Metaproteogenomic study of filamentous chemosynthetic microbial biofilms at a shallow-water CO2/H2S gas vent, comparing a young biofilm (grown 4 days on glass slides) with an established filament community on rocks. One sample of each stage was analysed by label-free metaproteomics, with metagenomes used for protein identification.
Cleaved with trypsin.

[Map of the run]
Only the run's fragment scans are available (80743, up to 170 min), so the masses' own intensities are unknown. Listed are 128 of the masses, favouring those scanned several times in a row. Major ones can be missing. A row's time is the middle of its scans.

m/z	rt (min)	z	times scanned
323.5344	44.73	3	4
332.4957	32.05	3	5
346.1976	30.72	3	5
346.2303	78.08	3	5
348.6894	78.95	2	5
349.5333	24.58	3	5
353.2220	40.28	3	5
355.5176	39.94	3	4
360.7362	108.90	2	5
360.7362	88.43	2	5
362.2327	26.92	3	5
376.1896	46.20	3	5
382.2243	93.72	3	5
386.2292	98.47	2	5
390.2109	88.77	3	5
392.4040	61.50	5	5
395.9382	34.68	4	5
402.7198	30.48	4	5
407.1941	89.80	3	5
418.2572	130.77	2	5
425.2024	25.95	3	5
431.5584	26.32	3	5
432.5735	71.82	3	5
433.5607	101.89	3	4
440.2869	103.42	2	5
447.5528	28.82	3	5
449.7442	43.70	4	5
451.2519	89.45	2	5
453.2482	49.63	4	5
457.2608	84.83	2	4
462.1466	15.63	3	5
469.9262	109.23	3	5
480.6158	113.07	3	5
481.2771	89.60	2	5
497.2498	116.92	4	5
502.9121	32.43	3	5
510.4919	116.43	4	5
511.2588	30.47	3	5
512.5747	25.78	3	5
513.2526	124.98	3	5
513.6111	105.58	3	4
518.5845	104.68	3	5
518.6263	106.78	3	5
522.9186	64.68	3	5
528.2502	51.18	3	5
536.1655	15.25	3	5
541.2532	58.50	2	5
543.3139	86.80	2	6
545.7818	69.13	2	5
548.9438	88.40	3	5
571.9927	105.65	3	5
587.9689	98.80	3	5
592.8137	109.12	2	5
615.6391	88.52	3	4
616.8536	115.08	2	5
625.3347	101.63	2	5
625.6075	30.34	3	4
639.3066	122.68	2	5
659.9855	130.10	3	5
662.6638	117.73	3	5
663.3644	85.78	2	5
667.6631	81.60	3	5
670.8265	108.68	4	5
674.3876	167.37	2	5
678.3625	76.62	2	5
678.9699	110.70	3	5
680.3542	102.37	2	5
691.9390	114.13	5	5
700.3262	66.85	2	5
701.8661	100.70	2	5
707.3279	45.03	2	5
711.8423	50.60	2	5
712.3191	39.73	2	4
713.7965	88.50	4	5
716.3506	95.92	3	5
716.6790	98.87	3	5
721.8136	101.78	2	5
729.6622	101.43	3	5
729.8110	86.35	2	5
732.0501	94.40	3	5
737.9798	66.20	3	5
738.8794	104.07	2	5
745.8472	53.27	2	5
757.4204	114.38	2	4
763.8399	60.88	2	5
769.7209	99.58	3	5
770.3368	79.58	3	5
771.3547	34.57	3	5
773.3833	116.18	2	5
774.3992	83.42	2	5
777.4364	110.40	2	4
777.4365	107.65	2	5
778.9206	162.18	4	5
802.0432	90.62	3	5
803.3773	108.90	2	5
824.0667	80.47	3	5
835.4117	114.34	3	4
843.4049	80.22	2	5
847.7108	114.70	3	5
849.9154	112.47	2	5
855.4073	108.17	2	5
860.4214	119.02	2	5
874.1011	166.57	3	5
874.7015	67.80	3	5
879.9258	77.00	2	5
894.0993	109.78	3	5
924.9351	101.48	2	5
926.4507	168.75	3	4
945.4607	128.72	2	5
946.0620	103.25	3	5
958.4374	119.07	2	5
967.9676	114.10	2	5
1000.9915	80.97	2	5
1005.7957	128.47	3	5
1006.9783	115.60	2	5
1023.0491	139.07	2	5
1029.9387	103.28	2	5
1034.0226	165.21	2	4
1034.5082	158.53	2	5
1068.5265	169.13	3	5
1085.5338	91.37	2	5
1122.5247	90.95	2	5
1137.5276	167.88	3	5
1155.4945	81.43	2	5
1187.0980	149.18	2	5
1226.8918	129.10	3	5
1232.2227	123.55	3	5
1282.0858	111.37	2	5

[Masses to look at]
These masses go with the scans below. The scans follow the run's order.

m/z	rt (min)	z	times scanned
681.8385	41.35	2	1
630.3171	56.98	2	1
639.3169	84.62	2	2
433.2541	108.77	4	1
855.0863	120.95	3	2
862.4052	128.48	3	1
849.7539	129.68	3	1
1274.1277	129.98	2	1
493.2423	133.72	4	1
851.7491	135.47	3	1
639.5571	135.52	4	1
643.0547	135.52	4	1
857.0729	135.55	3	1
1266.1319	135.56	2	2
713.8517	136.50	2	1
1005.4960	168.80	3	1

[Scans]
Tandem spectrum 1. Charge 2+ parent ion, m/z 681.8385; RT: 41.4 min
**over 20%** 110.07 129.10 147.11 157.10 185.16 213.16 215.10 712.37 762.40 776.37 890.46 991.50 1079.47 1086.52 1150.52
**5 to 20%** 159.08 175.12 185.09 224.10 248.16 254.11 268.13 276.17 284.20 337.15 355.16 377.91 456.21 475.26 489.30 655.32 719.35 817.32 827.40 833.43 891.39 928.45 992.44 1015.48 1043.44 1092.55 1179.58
Top candidate: VIASTDGPM[Oxidation]AQTR - 95%; else VIASTDGP[Oxidation]MAQTR - 5%
Too few site-determining ions to place the modification firmly.
Identified fragments (best match): {"int AS": 159.08, "y1+": 175.12, "a2+": 185.16, "b2+": 213.16, "y2+": 276.17, "b3+": 284.20, "y4+": 475.26, "y7-CH4SO+": 712.37, "y6+": 719.35, "y7+": 776.37, "y8-CH4SO+": 827.40, "y8+": 891.39, "y9-CH4SO+": 928.45, "y9+": 992.44, "y10-CH4SO+": 1015.48, "y10+": 1079.47, "y11-CH4SO+": 1086.52, "y11+": 1150.52}

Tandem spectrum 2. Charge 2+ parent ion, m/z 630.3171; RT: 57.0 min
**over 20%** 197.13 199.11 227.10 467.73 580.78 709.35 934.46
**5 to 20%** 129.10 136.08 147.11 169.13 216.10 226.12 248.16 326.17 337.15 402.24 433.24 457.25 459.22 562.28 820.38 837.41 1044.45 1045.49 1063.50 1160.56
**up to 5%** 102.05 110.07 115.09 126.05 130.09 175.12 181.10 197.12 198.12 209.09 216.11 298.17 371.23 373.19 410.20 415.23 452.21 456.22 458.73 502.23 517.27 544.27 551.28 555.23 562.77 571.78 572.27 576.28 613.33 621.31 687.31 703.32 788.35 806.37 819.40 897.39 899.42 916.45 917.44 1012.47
Top candidate: VPEPQFEGQTK - 99%
Identified fragments: {"Imm-E": 102.05, "y1-H2O+": 129.10, "y1-NH3+": 130.09, "y1+": 147.11, "a2+": 169.13, "b2+": 197.13, "int PQ-CO": 198.12, "int PE-CO": 199.11, "int PE-H2O": 209.09, "int PQ": 226.12, "int PE": 227.10, "y2+": 248.16, "a3+": 298.17, "b3+": 326.17, "int PQF": 373.19, "y7-H2O++": 410.20, "y4-H2O+": 415.23, "y4+": 433.24, "int PEPQ": 452.21, "y8-H2O++": 458.73, "y8-NH3++": 459.22, "y8++": 467.73, "int EPQF": 502.23, "y5-H2O+": 544.27, "b5+": 551.28, "y5+": 562.28, "y10-H2O++": 571.78, "y10-H2O++ 13C": 572.27, "y10++": 580.78, "precursor-H2O++": 621.31, "int PQFEGQ": 687.31, "y6+": 709.35, "y7-H2O+": 819.40, "y7-NH3+": 820.38, "y7+": 837.41, "y8-H2O+": 916.45, "y8-NH3+": 917.44, "y8+": 934.46, "b9+": 1012.47, "y9-H2O+": 1045.49, "y9+": 1063.50, "y10+": 1160.56}

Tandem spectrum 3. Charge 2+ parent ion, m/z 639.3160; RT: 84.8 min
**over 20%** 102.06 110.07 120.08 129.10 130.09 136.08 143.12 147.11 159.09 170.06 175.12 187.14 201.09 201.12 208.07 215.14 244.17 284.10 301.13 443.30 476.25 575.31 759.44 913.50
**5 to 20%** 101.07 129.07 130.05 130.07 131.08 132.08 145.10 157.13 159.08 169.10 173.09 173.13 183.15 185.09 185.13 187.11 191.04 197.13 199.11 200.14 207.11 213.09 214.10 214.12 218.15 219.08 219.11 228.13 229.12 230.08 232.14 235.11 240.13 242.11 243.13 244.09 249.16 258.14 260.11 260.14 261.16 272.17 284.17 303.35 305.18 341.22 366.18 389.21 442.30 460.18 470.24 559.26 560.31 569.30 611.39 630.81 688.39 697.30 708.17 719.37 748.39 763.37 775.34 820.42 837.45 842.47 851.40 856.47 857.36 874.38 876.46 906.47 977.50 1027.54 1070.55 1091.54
Top candidate: no reliable match

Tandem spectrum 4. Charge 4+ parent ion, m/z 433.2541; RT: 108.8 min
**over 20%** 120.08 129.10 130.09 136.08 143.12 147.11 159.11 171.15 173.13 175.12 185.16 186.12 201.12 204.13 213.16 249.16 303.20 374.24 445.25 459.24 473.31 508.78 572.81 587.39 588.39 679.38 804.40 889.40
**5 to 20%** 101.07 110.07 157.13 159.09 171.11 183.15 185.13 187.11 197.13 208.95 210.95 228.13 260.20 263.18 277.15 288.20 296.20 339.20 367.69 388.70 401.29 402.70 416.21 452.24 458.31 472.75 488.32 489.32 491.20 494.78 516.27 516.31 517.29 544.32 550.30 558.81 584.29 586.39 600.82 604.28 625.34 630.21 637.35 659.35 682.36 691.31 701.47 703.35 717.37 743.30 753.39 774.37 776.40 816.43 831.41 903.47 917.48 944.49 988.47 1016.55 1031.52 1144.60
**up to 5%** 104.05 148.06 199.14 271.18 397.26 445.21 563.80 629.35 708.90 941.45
Top candidate: ISISEHHIVQIVAVGK - 99%
Identified fragments: {"Imm-Q": 101.07, "Imm-H": 110.07, "y1-H2O+": 129.10, "y1-NH3+": 130.09, "y1+": 147.11, "a2+": 173.13, "y2-H2O+": 186.12, "y2-NH3+": 187.11, "b2+": 201.12, "y2+": 204.13, "int AVG": 228.13, "b3-H2O+": 296.20, "y3+": 303.20, "y4+": 374.24, "b7++": 402.70, "b8++": 459.24, "y5+": 473.31, "int SEHH": 491.20, "b9++": 508.78, "b10-H2O++": 563.80, "b10++": 572.81, "y6+": 586.39, "b11++": 629.35, "y13++": 708.90, "a7+": 776.40, "b7+": 804.40, "b8+": 917.48, "b9+": 1016.55, "b10+": 1144.60}

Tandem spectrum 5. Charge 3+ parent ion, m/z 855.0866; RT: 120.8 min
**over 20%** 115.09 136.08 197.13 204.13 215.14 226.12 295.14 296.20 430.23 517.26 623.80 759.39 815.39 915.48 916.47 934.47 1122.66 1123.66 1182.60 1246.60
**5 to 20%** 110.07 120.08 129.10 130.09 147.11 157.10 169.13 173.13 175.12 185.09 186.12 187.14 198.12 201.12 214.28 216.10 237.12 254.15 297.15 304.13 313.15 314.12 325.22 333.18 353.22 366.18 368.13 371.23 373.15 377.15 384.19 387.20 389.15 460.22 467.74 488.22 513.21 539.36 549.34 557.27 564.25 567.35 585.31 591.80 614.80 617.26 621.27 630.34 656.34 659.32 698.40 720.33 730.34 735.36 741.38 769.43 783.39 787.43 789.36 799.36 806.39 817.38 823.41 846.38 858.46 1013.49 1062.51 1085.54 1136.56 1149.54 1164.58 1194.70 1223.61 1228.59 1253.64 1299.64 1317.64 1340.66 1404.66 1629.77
Top candidate: ITVGPVGYM[Oxidation]PQSAPSM[Oxidation]GVELSPEGK - 99%
Identified fragments: {"y1-H2O+": 129.10, "y1-NH3+": 130.09, "Imm-Y": 136.08, "y1+": 147.11, "int VG": 157.10, "int TV-CO": 173.13, "int PS": 185.09, "y2-H2O+": 186.12, "a2+": 187.14, "b2-H2O+": 197.13, "int PQ-CO": 198.12, "int TV": 201.12, "y2+": 204.13, "b2+": 215.14, "int QS": 216.10, "int PQ": 226.12, "int VGP": 254.15, "int PQS-H2O": 295.14, "b3-H2O+": 296.20, "int M[Oxidation]GV": 304.13, "int PQS": 313.15, "y3+": 333.18, "b4-H2O+": 353.22, "int GYM[Oxidation]": 368.13, "b4+": 371.23, "int M[Oxidation]PQ": 373.15, "int PQSA": 384.19, "int PSM[Oxidation]G": 389.15, "y4+": 430.23, "int PSM[Oxidation]GV": 488.22, "y5+": 517.26, "a6+": 539.36, "b6-H2O+": 549.34, "int PVGYM[Oxidation]": 564.25, "b6+": 567.35, "y12-CH4SO++": 591.80, "y12-H2O++": 614.80, "int PSM[Oxidation]GVE": 617.26, "y12++": 623.80, "y6+": 630.34, "y13++": 659.32, "y7-H2O+": 741.38, "y7+": 759.39, "b8-H2O+": 769.43, "y16-CH4SO++": 783.39, "b8+": 787.43, "y16-H2O++": 806.39, "y16++": 815.39, "y8+": 858.46, "y9+": 915.48, "b9+": 934.47, "y10+": 1062.51, "y11+": 1149.54, "y12-CH4SO+": 1182.60, "y13-CH4SO+": 1253.64, "b13-H2O+": 1299.64, "b13+": 1317.64, "y14-CH4SO+": 1340.66, "y14+": 1404.66, "y16+": 1629.77}

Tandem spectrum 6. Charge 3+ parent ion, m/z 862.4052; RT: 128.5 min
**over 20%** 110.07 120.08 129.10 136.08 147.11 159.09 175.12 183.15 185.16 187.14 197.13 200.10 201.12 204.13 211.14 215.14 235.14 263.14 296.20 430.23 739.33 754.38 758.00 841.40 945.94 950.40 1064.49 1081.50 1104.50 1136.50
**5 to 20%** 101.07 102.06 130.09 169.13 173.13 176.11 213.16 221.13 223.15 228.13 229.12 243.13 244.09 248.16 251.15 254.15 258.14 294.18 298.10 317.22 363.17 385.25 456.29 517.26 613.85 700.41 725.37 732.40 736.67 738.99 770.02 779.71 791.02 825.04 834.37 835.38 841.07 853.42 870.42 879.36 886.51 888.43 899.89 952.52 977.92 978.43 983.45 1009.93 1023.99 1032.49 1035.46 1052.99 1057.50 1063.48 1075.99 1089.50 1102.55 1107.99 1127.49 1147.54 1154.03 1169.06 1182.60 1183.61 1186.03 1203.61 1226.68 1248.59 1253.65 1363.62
Top candidate: ITVGPVGYMPQSAPSM[Oxidation]GVELSPEGK and a potassium ion in place of a proton (+37.956 Da), position not fixed by the fragments - 35%
Identified fragments: {"Imm-Q": 101.07, "Imm-E": 102.06, "y1-H2O+": 129.10, "y1-NH3+": 130.09, "Imm-Y": 136.08, "y1+": 147.11, "a2+": 187.14, "b2-H2O+": 197.13, "y2+": 204.13, "b2+": 215.14, "int VGP": 254.15, "int TVG": 258.14, "b3-H2O+": 296.20, "y4+": 430.23, "y5+": 517.26, "y22+++": 758.00, "y23+++": 791.02, "y16++": 834.37, "precursor-CH4SO+++": 841.07, "y17++": 899.89, "y19++": 1009.93, "y21-CH4SO++": 1075.99, "y22-CH4SO++": 1104.50, "y21++": 1107.99, "y22-H2O++": 1127.49, "y22++": 1136.50, "y23-CH4SO++": 1154.03, "y23++": 1186.03}

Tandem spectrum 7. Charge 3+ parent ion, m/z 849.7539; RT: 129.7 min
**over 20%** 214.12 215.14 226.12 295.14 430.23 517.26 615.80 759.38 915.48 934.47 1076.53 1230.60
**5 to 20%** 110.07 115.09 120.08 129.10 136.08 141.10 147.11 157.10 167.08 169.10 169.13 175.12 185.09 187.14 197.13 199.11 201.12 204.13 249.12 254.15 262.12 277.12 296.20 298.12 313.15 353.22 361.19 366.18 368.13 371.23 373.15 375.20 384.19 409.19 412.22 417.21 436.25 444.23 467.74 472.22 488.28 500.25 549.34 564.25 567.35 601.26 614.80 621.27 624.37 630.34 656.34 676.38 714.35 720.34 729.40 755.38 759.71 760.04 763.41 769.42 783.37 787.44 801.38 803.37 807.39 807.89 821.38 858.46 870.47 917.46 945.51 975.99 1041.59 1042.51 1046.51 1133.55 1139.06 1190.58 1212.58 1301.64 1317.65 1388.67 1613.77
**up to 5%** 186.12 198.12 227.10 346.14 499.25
Relative to scan 5, this peptide measures about 16.00 Da lighter. Shared peaks include that scan's y1+, y2+, y4+, y5+, y6+, y7+, y8+ and y9+. Moved by the same mass, divided by the ion's charge: scan 5's y10+ to 1046.51, y11+ to 1133.55, y12++ to 615.80, y14+ to 1388.67, y16+ to 1613.77.
Top candidate: ITVGPVGYM[Oxidation]PQSAPSMGVELSPEGK - 99%
Identified fragments: {"y1-H2O+": 129.10, "Imm-Y": 136.08, "int AP-CO": 141.10, "y1+": 147.11, "int VG": 157.10, "int PS-H2O": 167.08, "int AP": 169.10, "int PS": 185.09, "y2-H2O+": 186.12, "a2+": 187.14, "b2-H2O+": 197.13, "int PQ-CO": 198.12, "int PE-CO": 199.11, "int TV": 201.12, "y2+": 204.13, "b2+": 215.14, "int PQ": 226.12, "int PE": 227.10, "int VGP": 254.15, "int PQS-H2O": 295.14, "b3-H2O+": 296.20, "int PQS": 313.15, "b4-H2O+": 353.22, "int GYM[Oxidation]": 368.13, "b4+": 371.23, "int M[Oxidation]PQ": 373.15, "int PQSA": 384.19, "y4-H2O+": 412.22, "int PVGY": 417.21, "y4+": 430.23, "int PSMGV": 472.22, "y5-H2O+": 499.25, "y5+": 517.26, "b6-H2O+": 549.34, "int PVGYM[Oxidation]": 564.25, "b6+": 567.35, "int PSMGVE": 601.26, "y12++": 615.80, "b7+": 624.37, "y6+": 630.34, "y7+": 759.38, "b8-H2O+": 769.42, "b8+": 787.44, "y16++": 807.39, "y16++ 13C": 807.89, "y8+": 858.46, "b9-CH4SO+": 870.47, "y9+": 915.48, "b9+": 934.47, "y10+": 1046.51, "y11+": 1133.55, "y12-H2O+": 1212.58, "y12+": 1230.60, "y13+": 1301.64, "b13+": 1317.65, "y14+": 1388.67, "y16+": 1613.77}

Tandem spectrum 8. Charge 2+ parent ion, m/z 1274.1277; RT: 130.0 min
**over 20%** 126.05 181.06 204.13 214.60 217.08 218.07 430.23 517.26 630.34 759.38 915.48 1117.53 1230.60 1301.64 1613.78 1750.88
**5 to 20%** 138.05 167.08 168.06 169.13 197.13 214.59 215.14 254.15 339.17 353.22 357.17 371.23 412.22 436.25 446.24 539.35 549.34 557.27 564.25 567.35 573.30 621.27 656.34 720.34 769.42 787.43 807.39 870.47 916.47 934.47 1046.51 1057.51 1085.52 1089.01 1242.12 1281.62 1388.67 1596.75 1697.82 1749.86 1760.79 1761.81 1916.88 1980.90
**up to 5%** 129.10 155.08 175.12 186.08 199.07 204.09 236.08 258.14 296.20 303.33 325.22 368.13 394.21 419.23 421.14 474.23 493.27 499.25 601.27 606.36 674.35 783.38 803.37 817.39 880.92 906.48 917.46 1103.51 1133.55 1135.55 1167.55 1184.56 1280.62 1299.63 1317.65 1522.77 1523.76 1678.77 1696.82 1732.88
Same neutral mass as scan 7, at another charge and at about the same time. Shared peaks include that scan's y9+, y10+, y11+, y12+, y13+, y14+, y16+ and y16++.
Top candidate: ITVGPVGYM[Oxidation]PQSAPSMGVELSPEGK - 99%
Identified fragments: {"y1-H2O+": 129.10, "int GP": 155.08, "b2-H2O+": 197.13, "y2+": 204.13, "b2+": 215.14, "int VGP": 254.15, "int TVG": 258.14, "b3-H2O+": 296.20, "b4-H2O+": 353.22, "int GYM[Oxidation]": 368.13, "b4+": 371.23, "y4-H2O+": 412.22, "y4+": 430.23, "y5-H2O+": 499.25, "y5+": 517.26, "a6+": 539.35, "b6-H2O+": 549.34, "int PVGYM[Oxidation]": 564.25, "b6+": 567.35, "int PSMGVE": 601.27, "b7-H2O+": 606.36, "y6+": 630.34, "y7+": 759.38, "b8-H2O+": 769.42, "b8+": 787.43, "y16++": 807.39, "b9-CH4SO+": 870.47, "y17++": 880.92, "a9+": 906.48, "y9+": 915.48, "b9+": 934.47, "y10+": 1046.51, "y22-CH4SO++": 1085.52, "y21++": 1089.01, "y22++": 1117.53, "y11+": 1133.55, "y12+": 1230.60, "b13-H2O+": 1299.63, "y13+": 1301.64, "b13+": 1317.65, "y14+": 1388.67, "y16-NH3+": 1596.75, "y16+": 1613.78, "y17-CH4SO+": 1696.82, "y19+": 1980.90}

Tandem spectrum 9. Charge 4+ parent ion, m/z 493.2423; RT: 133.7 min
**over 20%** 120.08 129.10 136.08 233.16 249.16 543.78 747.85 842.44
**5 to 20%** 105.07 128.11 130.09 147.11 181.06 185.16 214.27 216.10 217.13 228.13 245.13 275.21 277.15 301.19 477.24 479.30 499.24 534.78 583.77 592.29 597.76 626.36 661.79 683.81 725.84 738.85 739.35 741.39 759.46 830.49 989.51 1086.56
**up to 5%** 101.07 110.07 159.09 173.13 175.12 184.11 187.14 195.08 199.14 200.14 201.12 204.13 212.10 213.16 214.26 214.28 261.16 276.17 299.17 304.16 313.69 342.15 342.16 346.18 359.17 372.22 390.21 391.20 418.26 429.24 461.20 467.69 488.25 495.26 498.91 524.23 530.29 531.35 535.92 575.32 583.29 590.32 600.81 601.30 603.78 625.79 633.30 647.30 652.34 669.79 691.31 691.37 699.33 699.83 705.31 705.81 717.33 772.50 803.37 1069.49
Top candidate: FLSQPFHVAEVFTGAPGK + a calcium ion in place of two protons (+37.947 Da) (site open) - 90%
Identified fragments: {"Imm-Q": 101.07, "Imm-H": 110.07, "Imm-F": 120.08, "y1-H2O+": 129.10, "y1-NH3+": 130.09, "y1+": 147.11, "y2+": 204.13, "a2+": 233.16, "b2+": 261.16, "y3+": 301.19, "y4+": 372.22, "y5+": 429.24, "y14+++": 498.91, "y14+++ 13C": 499.24, "y6+": 530.29, "b10++": 597.76, "y12++": 625.79, "b11++": 647.30, "y13++": 699.33, "y13++ 13C": 699.83, "y14-H2O++": 738.85, "y14-H2O++ 13C": 739.35, "y14++": 747.85, "y15-NH3++": 803.37}

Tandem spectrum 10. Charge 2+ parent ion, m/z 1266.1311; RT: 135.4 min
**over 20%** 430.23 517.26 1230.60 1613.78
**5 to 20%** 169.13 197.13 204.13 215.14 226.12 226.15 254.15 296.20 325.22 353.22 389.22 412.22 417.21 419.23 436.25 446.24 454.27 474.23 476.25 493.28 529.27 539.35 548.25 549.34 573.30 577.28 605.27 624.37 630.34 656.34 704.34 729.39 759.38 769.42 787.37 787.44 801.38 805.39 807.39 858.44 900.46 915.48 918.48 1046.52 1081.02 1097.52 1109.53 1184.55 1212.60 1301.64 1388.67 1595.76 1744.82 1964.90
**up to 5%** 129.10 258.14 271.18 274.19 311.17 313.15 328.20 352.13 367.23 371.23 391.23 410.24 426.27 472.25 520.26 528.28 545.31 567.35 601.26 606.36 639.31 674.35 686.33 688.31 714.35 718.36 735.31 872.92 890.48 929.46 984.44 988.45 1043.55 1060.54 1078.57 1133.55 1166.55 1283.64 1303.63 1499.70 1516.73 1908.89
Relative to scan 7, this peptide measures about 15.99 Da lighter. The peaks in common include that scan's y6+, y7+, y9+, y10+, y11+, y14+, y16+ and y16++. Moved by the same mass: scan 7's b9+ to 918.48, b13+ to 1301.64.
Top candidate: ITVGPVGYMPQSAPSMGVELSPEGK - 99%
Identified fragments: {"y1-H2O+": 129.10, "b2-H2O+": 197.13, "y2+": 204.13, "b2+": 215.14, "int PQ": 226.12, "int VGP": 254.15, "int TVG": 258.14, "b3-H2O+": 296.20, "int GPVG": 311.17, "int PQS": 313.15, "int GYM": 352.13, "b4-H2O+": 353.22, "b4+": 371.23, "y4-H2O+": 412.22, "int PVGY": 417.21, "y4+": 430.23, "y5+": 517.26, "a6+": 539.35, "int PVGYM": 548.25, "b6-H2O+": 549.34, "b6+": 567.35, "int PSMGVE": 601.26, "b7-H2O+": 606.36, "b7+": 624.37, "y6+": 630.34, "y14-NH3++": 686.33, "y7+": 759.38, "b8-H2O+": 769.42, "b8+": 787.44, "y16++": 807.39, "y17++": 872.92, "a9+": 890.48, "b9-H2O+": 900.46, "y9+": 915.48, "b9+": 918.48, "y10+": 1046.52, "y21++": 1081.02, "y22++": 1109.53, "y11+": 1133.55, "b12-H2O+": 1212.60, "b13-H2O+": 1283.64, "b13+": 1301.64, "y14+": 1388.67, "y15-NH3+": 1499.70, "y15+": 1516.73, "y16-H2O+": 1595.76, "y16+": 1613.78, "y17+": 1744.82, "y19+": 1964.90}

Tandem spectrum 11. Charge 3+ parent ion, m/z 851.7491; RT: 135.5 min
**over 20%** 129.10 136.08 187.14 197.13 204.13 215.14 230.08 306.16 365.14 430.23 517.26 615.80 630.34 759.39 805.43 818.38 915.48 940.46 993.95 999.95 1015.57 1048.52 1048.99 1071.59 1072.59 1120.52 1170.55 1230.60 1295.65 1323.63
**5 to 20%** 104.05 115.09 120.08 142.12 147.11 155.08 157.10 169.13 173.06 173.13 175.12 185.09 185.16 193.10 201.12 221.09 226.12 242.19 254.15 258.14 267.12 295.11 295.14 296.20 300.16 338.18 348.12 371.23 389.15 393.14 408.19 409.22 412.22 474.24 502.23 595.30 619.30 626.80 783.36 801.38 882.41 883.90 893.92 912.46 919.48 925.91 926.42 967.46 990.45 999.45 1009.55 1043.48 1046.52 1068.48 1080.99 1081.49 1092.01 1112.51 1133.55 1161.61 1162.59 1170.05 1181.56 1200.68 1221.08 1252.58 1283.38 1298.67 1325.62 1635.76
Top candidate: unknown

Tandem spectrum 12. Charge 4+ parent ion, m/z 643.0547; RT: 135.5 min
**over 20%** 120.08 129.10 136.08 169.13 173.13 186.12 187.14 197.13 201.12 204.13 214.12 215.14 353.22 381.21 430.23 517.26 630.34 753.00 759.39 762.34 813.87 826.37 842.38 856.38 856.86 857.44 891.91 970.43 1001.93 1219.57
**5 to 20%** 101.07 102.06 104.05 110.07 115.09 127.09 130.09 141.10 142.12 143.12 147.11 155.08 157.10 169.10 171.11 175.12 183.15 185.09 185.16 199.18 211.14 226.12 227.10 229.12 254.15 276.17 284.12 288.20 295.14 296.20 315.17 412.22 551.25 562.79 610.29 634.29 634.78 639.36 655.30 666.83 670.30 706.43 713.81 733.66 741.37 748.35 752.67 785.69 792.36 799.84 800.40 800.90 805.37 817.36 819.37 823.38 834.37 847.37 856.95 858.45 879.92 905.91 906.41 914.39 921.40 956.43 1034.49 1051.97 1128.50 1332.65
Top candidate: unidentified

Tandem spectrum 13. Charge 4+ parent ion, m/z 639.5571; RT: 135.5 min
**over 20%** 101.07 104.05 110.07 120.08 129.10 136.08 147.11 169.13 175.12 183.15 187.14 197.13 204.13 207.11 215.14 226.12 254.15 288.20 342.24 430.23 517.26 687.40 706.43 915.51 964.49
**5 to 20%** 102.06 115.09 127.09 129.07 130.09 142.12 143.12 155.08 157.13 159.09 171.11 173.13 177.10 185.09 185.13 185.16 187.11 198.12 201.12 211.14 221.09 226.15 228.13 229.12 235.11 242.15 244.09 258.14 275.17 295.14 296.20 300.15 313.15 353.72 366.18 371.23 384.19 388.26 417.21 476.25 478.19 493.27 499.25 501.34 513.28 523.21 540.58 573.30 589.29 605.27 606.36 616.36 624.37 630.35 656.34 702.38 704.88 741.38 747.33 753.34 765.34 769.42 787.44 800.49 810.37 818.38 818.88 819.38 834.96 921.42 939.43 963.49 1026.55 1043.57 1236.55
Top candidate: ITVGPVGYMPQSAPSMGVELSPEGK with an aluminium ion in place of three protons (+23.958 Da) (unlocalised) - 40%
Identified fragments: {"Imm-Q": 101.07, "Imm-E": 102.06, "Imm-M": 104.05, "y1-H2O+": 129.10, "y1-NH3+": 130.09, "Imm-Y": 136.08, "y1+": 147.11, "y2-NH3+": 187.11, "a2+": 187.14, "b2-H2O+": 197.13, "y2+": 204.13, "b2+": 215.14, "int VGP": 254.15, "int TVG": 258.14, "int PQS-H2O": 295.14, "b3-H2O+": 296.20, "int PQS": 313.15, "b4+": 371.23, "int PQSA": 384.19, "int PVGY": 417.21, "y4+": 430.23, "y5-H2O+": 499.25, "y5+": 517.26, "b7-H2O+": 606.36, "b7+": 624.37, "y6+": 630.35, "y7-H2O+": 765.34, "b8-H2O+": 769.42, "b8+": 787.44, "y16-H2O++": 810.37, "y16++": 819.38, "y9-H2O+": 921.42, "y9+": 939.43, "y12-H2O+": 1236.55}

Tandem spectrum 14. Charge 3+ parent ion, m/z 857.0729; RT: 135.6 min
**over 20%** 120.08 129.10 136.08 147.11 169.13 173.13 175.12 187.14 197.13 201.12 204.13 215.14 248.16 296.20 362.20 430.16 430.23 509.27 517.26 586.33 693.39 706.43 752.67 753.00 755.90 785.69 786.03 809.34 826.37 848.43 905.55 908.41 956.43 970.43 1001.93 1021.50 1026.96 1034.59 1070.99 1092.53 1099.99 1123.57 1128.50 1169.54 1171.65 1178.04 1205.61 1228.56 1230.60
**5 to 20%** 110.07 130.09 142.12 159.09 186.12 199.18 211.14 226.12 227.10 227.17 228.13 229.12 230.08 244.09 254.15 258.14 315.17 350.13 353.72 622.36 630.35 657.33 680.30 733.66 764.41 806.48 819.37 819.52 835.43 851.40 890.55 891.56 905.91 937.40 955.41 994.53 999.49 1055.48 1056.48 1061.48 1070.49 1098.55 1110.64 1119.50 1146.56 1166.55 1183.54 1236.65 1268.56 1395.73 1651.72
Compared with scan 10, this peptide measures about 37.95 Da heavier. Recurring here: scan 10's b2+, y2+, y4+, y5+ and y6+. Moved by the same mass, divided by the ion's charge: that scan's y16+ to 1651.72, y16++ to 826.37, y21++ to 1099.99, y22++ to 1128.50.
Top candidate: ITVGPVGYMPQSAPSMGVELSPEGK with a potassium ion in place of a proton (+37.956 Da); the site is not settled - 90%
Identified fragments: {"y1-H2O+": 129.10, "y1-NH3+": 130.09, "Imm-Y": 136.08, "y1+": 147.11, "y2-H2O+": 186.12, "a2+": 187.14, "b2-H2O+": 197.13, "y2+": 204.13, "b2+": 215.14, "int VGP": 254.15, "int TVG": 258.14, "b3-H2O+": 296.20, "y3-H2O+": 315.17, "y4+": 430.23, "y5+": 517.26, "y6+": 630.35, "y22+++": 752.67, "y22+++ 13C": 753.00, "y23+++": 785.69, "y23+++ 13C": 786.03, "y24+++": 819.37, "y16++": 826.37, "precursor-NH3+++": 851.40, "y19++": 1001.93, "y21++": 1099.99, "y22-H2O++": 1119.50, "y22++": 1128.50, "y23-NH3++": 1169.54, "y23++": 1178.04, "y24++": 1228.56, "b12+": 1230.60, "y12+": 1268.56, "y16+": 1651.72}

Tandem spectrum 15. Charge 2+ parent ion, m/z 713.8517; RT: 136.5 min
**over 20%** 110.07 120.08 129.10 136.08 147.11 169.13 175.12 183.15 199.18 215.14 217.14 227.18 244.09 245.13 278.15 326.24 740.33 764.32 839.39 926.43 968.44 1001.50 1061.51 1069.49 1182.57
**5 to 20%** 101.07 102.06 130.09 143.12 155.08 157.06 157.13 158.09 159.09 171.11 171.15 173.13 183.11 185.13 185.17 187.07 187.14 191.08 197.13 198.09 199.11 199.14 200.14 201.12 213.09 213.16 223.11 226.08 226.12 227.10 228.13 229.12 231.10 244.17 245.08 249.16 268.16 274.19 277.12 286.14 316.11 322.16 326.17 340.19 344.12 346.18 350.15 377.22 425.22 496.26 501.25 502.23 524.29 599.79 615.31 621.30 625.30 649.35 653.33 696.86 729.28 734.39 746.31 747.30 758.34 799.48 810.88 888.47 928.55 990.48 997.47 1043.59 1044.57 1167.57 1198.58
Top candidate: LMITEVDAEFMK - 98%
Identified fragments: {"Imm-E": 102.06, "Imm-F": 120.08, "y1-H2O+": 129.10, "y1-NH3+": 130.09, "y1+": 147.11, "a2+": 217.14, "b2+": 245.13, "y2+": 278.15, "int VDA": 286.14, "int DAE": 316.11, "int MIT": 346.18, "y3+": 425.22, "y5+": 625.30, "y6+": 740.33, "y7+": 839.39, "y8+": 968.44, "y9+": 1069.49, "y10+": 1182.57}

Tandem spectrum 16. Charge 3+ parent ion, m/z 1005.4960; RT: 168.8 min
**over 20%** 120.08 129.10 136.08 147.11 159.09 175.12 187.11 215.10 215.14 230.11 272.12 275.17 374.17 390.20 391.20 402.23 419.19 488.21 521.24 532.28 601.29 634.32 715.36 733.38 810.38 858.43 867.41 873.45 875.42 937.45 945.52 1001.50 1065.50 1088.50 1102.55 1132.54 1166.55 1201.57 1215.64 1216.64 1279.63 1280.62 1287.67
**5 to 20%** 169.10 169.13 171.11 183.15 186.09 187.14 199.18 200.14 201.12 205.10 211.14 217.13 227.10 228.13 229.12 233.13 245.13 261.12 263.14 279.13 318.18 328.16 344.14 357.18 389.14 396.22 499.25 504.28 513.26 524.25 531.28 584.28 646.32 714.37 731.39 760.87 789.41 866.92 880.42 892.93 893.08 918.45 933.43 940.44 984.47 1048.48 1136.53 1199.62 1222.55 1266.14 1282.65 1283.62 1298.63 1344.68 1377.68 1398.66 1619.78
Top candidate: DVGFIDDLKEPFENLLTQGM[Oxidation]VLMDGAK as its M+3 isotope - 85%; else DVGFIDDLKEPFEN[Deamidated]LLTQGM[Oxidation]VLMDGAK as its M+2 isotope - 15%
The extra dalton could be deamidation or an isotope peak.
Identified fragments (best match): {"Imm-F": 120.08, "y1-H2O+": 129.10, "y1+": 147.11, "int QG": 186.09, "a2+": 187.11, "int LT-CO": 187.14, "y2-H2O+": 200.14, "y2-NH3+": 201.12, "int GF": 205.10, "b2+": 215.10, "int LT": 215.14, "int PF-CO": 217.13, "int EP": 227.10, "int NL": 228.13, "int ID": 229.12, "int TQ": 230.11, "int PF": 245.13, "y5++": 261.12, "b3+": 272.12, "y3+": 275.17, "int GFI": 318.18, "int IDD": 344.14, "int ENL": 357.18, "int EPF": 374.17, "y4+": 390.20, "a4+": 391.20, "b4+": 419.19, "int PFEN": 488.21, "a5+": 504.28, "y5+": 521.24, "y10-H2O++": 524.25, "b5+": 532.28, "y6+": 634.32, "y7+": 733.38, "b14++": 810.38, "b15++": 866.92, "y9-CH4SO+": 873.45, "b8+": 875.42, "y8+": 880.42, "y9+": 937.45, "y10-CH4SO+": 1001.50, "y10-NH3+": 1048.48, "y10+": 1065.50, "y11-CH4SO+": 1102.55, "b10+": 1132.54, "y11+": 1166.55, "y12-CH4SO+": 1215.64, "y12-CH4SO+ 13C": 1216.64, "y12+": 1279.63, "y12+ 13C": 1280.62}

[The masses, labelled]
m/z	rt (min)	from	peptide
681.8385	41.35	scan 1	VIASTDGPM[Oxidation]AQTR (site uncertain)
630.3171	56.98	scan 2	VPEPQFEGQTK
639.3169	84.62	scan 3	not assigned
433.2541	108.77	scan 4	ISISEHHIVQIVAVGK
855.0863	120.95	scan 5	ITVGPVGYM[Oxidation]PQSAPSM[Oxidation]GVELSPEGK
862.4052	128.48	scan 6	ITVGPVGYMPQSAPSM[Oxidation]GVELSPEGK and a potassium ion in place of a proton (+37.956 Da), position not fixed by the fragments (only a guess)
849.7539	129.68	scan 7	ITVGPVGYM[Oxidation]PQSAPSMGVELSPEGK
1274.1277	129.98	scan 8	ITVGPVGYM[Oxidation]PQSAPSMGVELSPEGK
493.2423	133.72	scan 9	FLSQPFHVAEVFTGAPGK + a calcium ion in place of two protons (+37.947 Da) (site open)
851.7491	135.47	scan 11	not assigned
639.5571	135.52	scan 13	ITVGPVGYMPQSAPSMGVELSPEGK with an aluminium ion in place of three protons (+23.958 Da); the site is not settled (only a guess)
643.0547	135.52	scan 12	not assigned
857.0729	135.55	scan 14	ITVGPVGYMPQSAPSMGVELSPEGK, carrying a potassium ion in place of a proton (+37.956 Da) at an undetermined site
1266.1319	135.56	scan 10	ITVGPVGYMPQSAPSMGVELSPEGK
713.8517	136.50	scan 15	LMITEVDAEFMK
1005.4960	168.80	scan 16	DVGFIDDLKEPFENLLTQGM[Oxidation]VLMDGAK as its M+3 isotope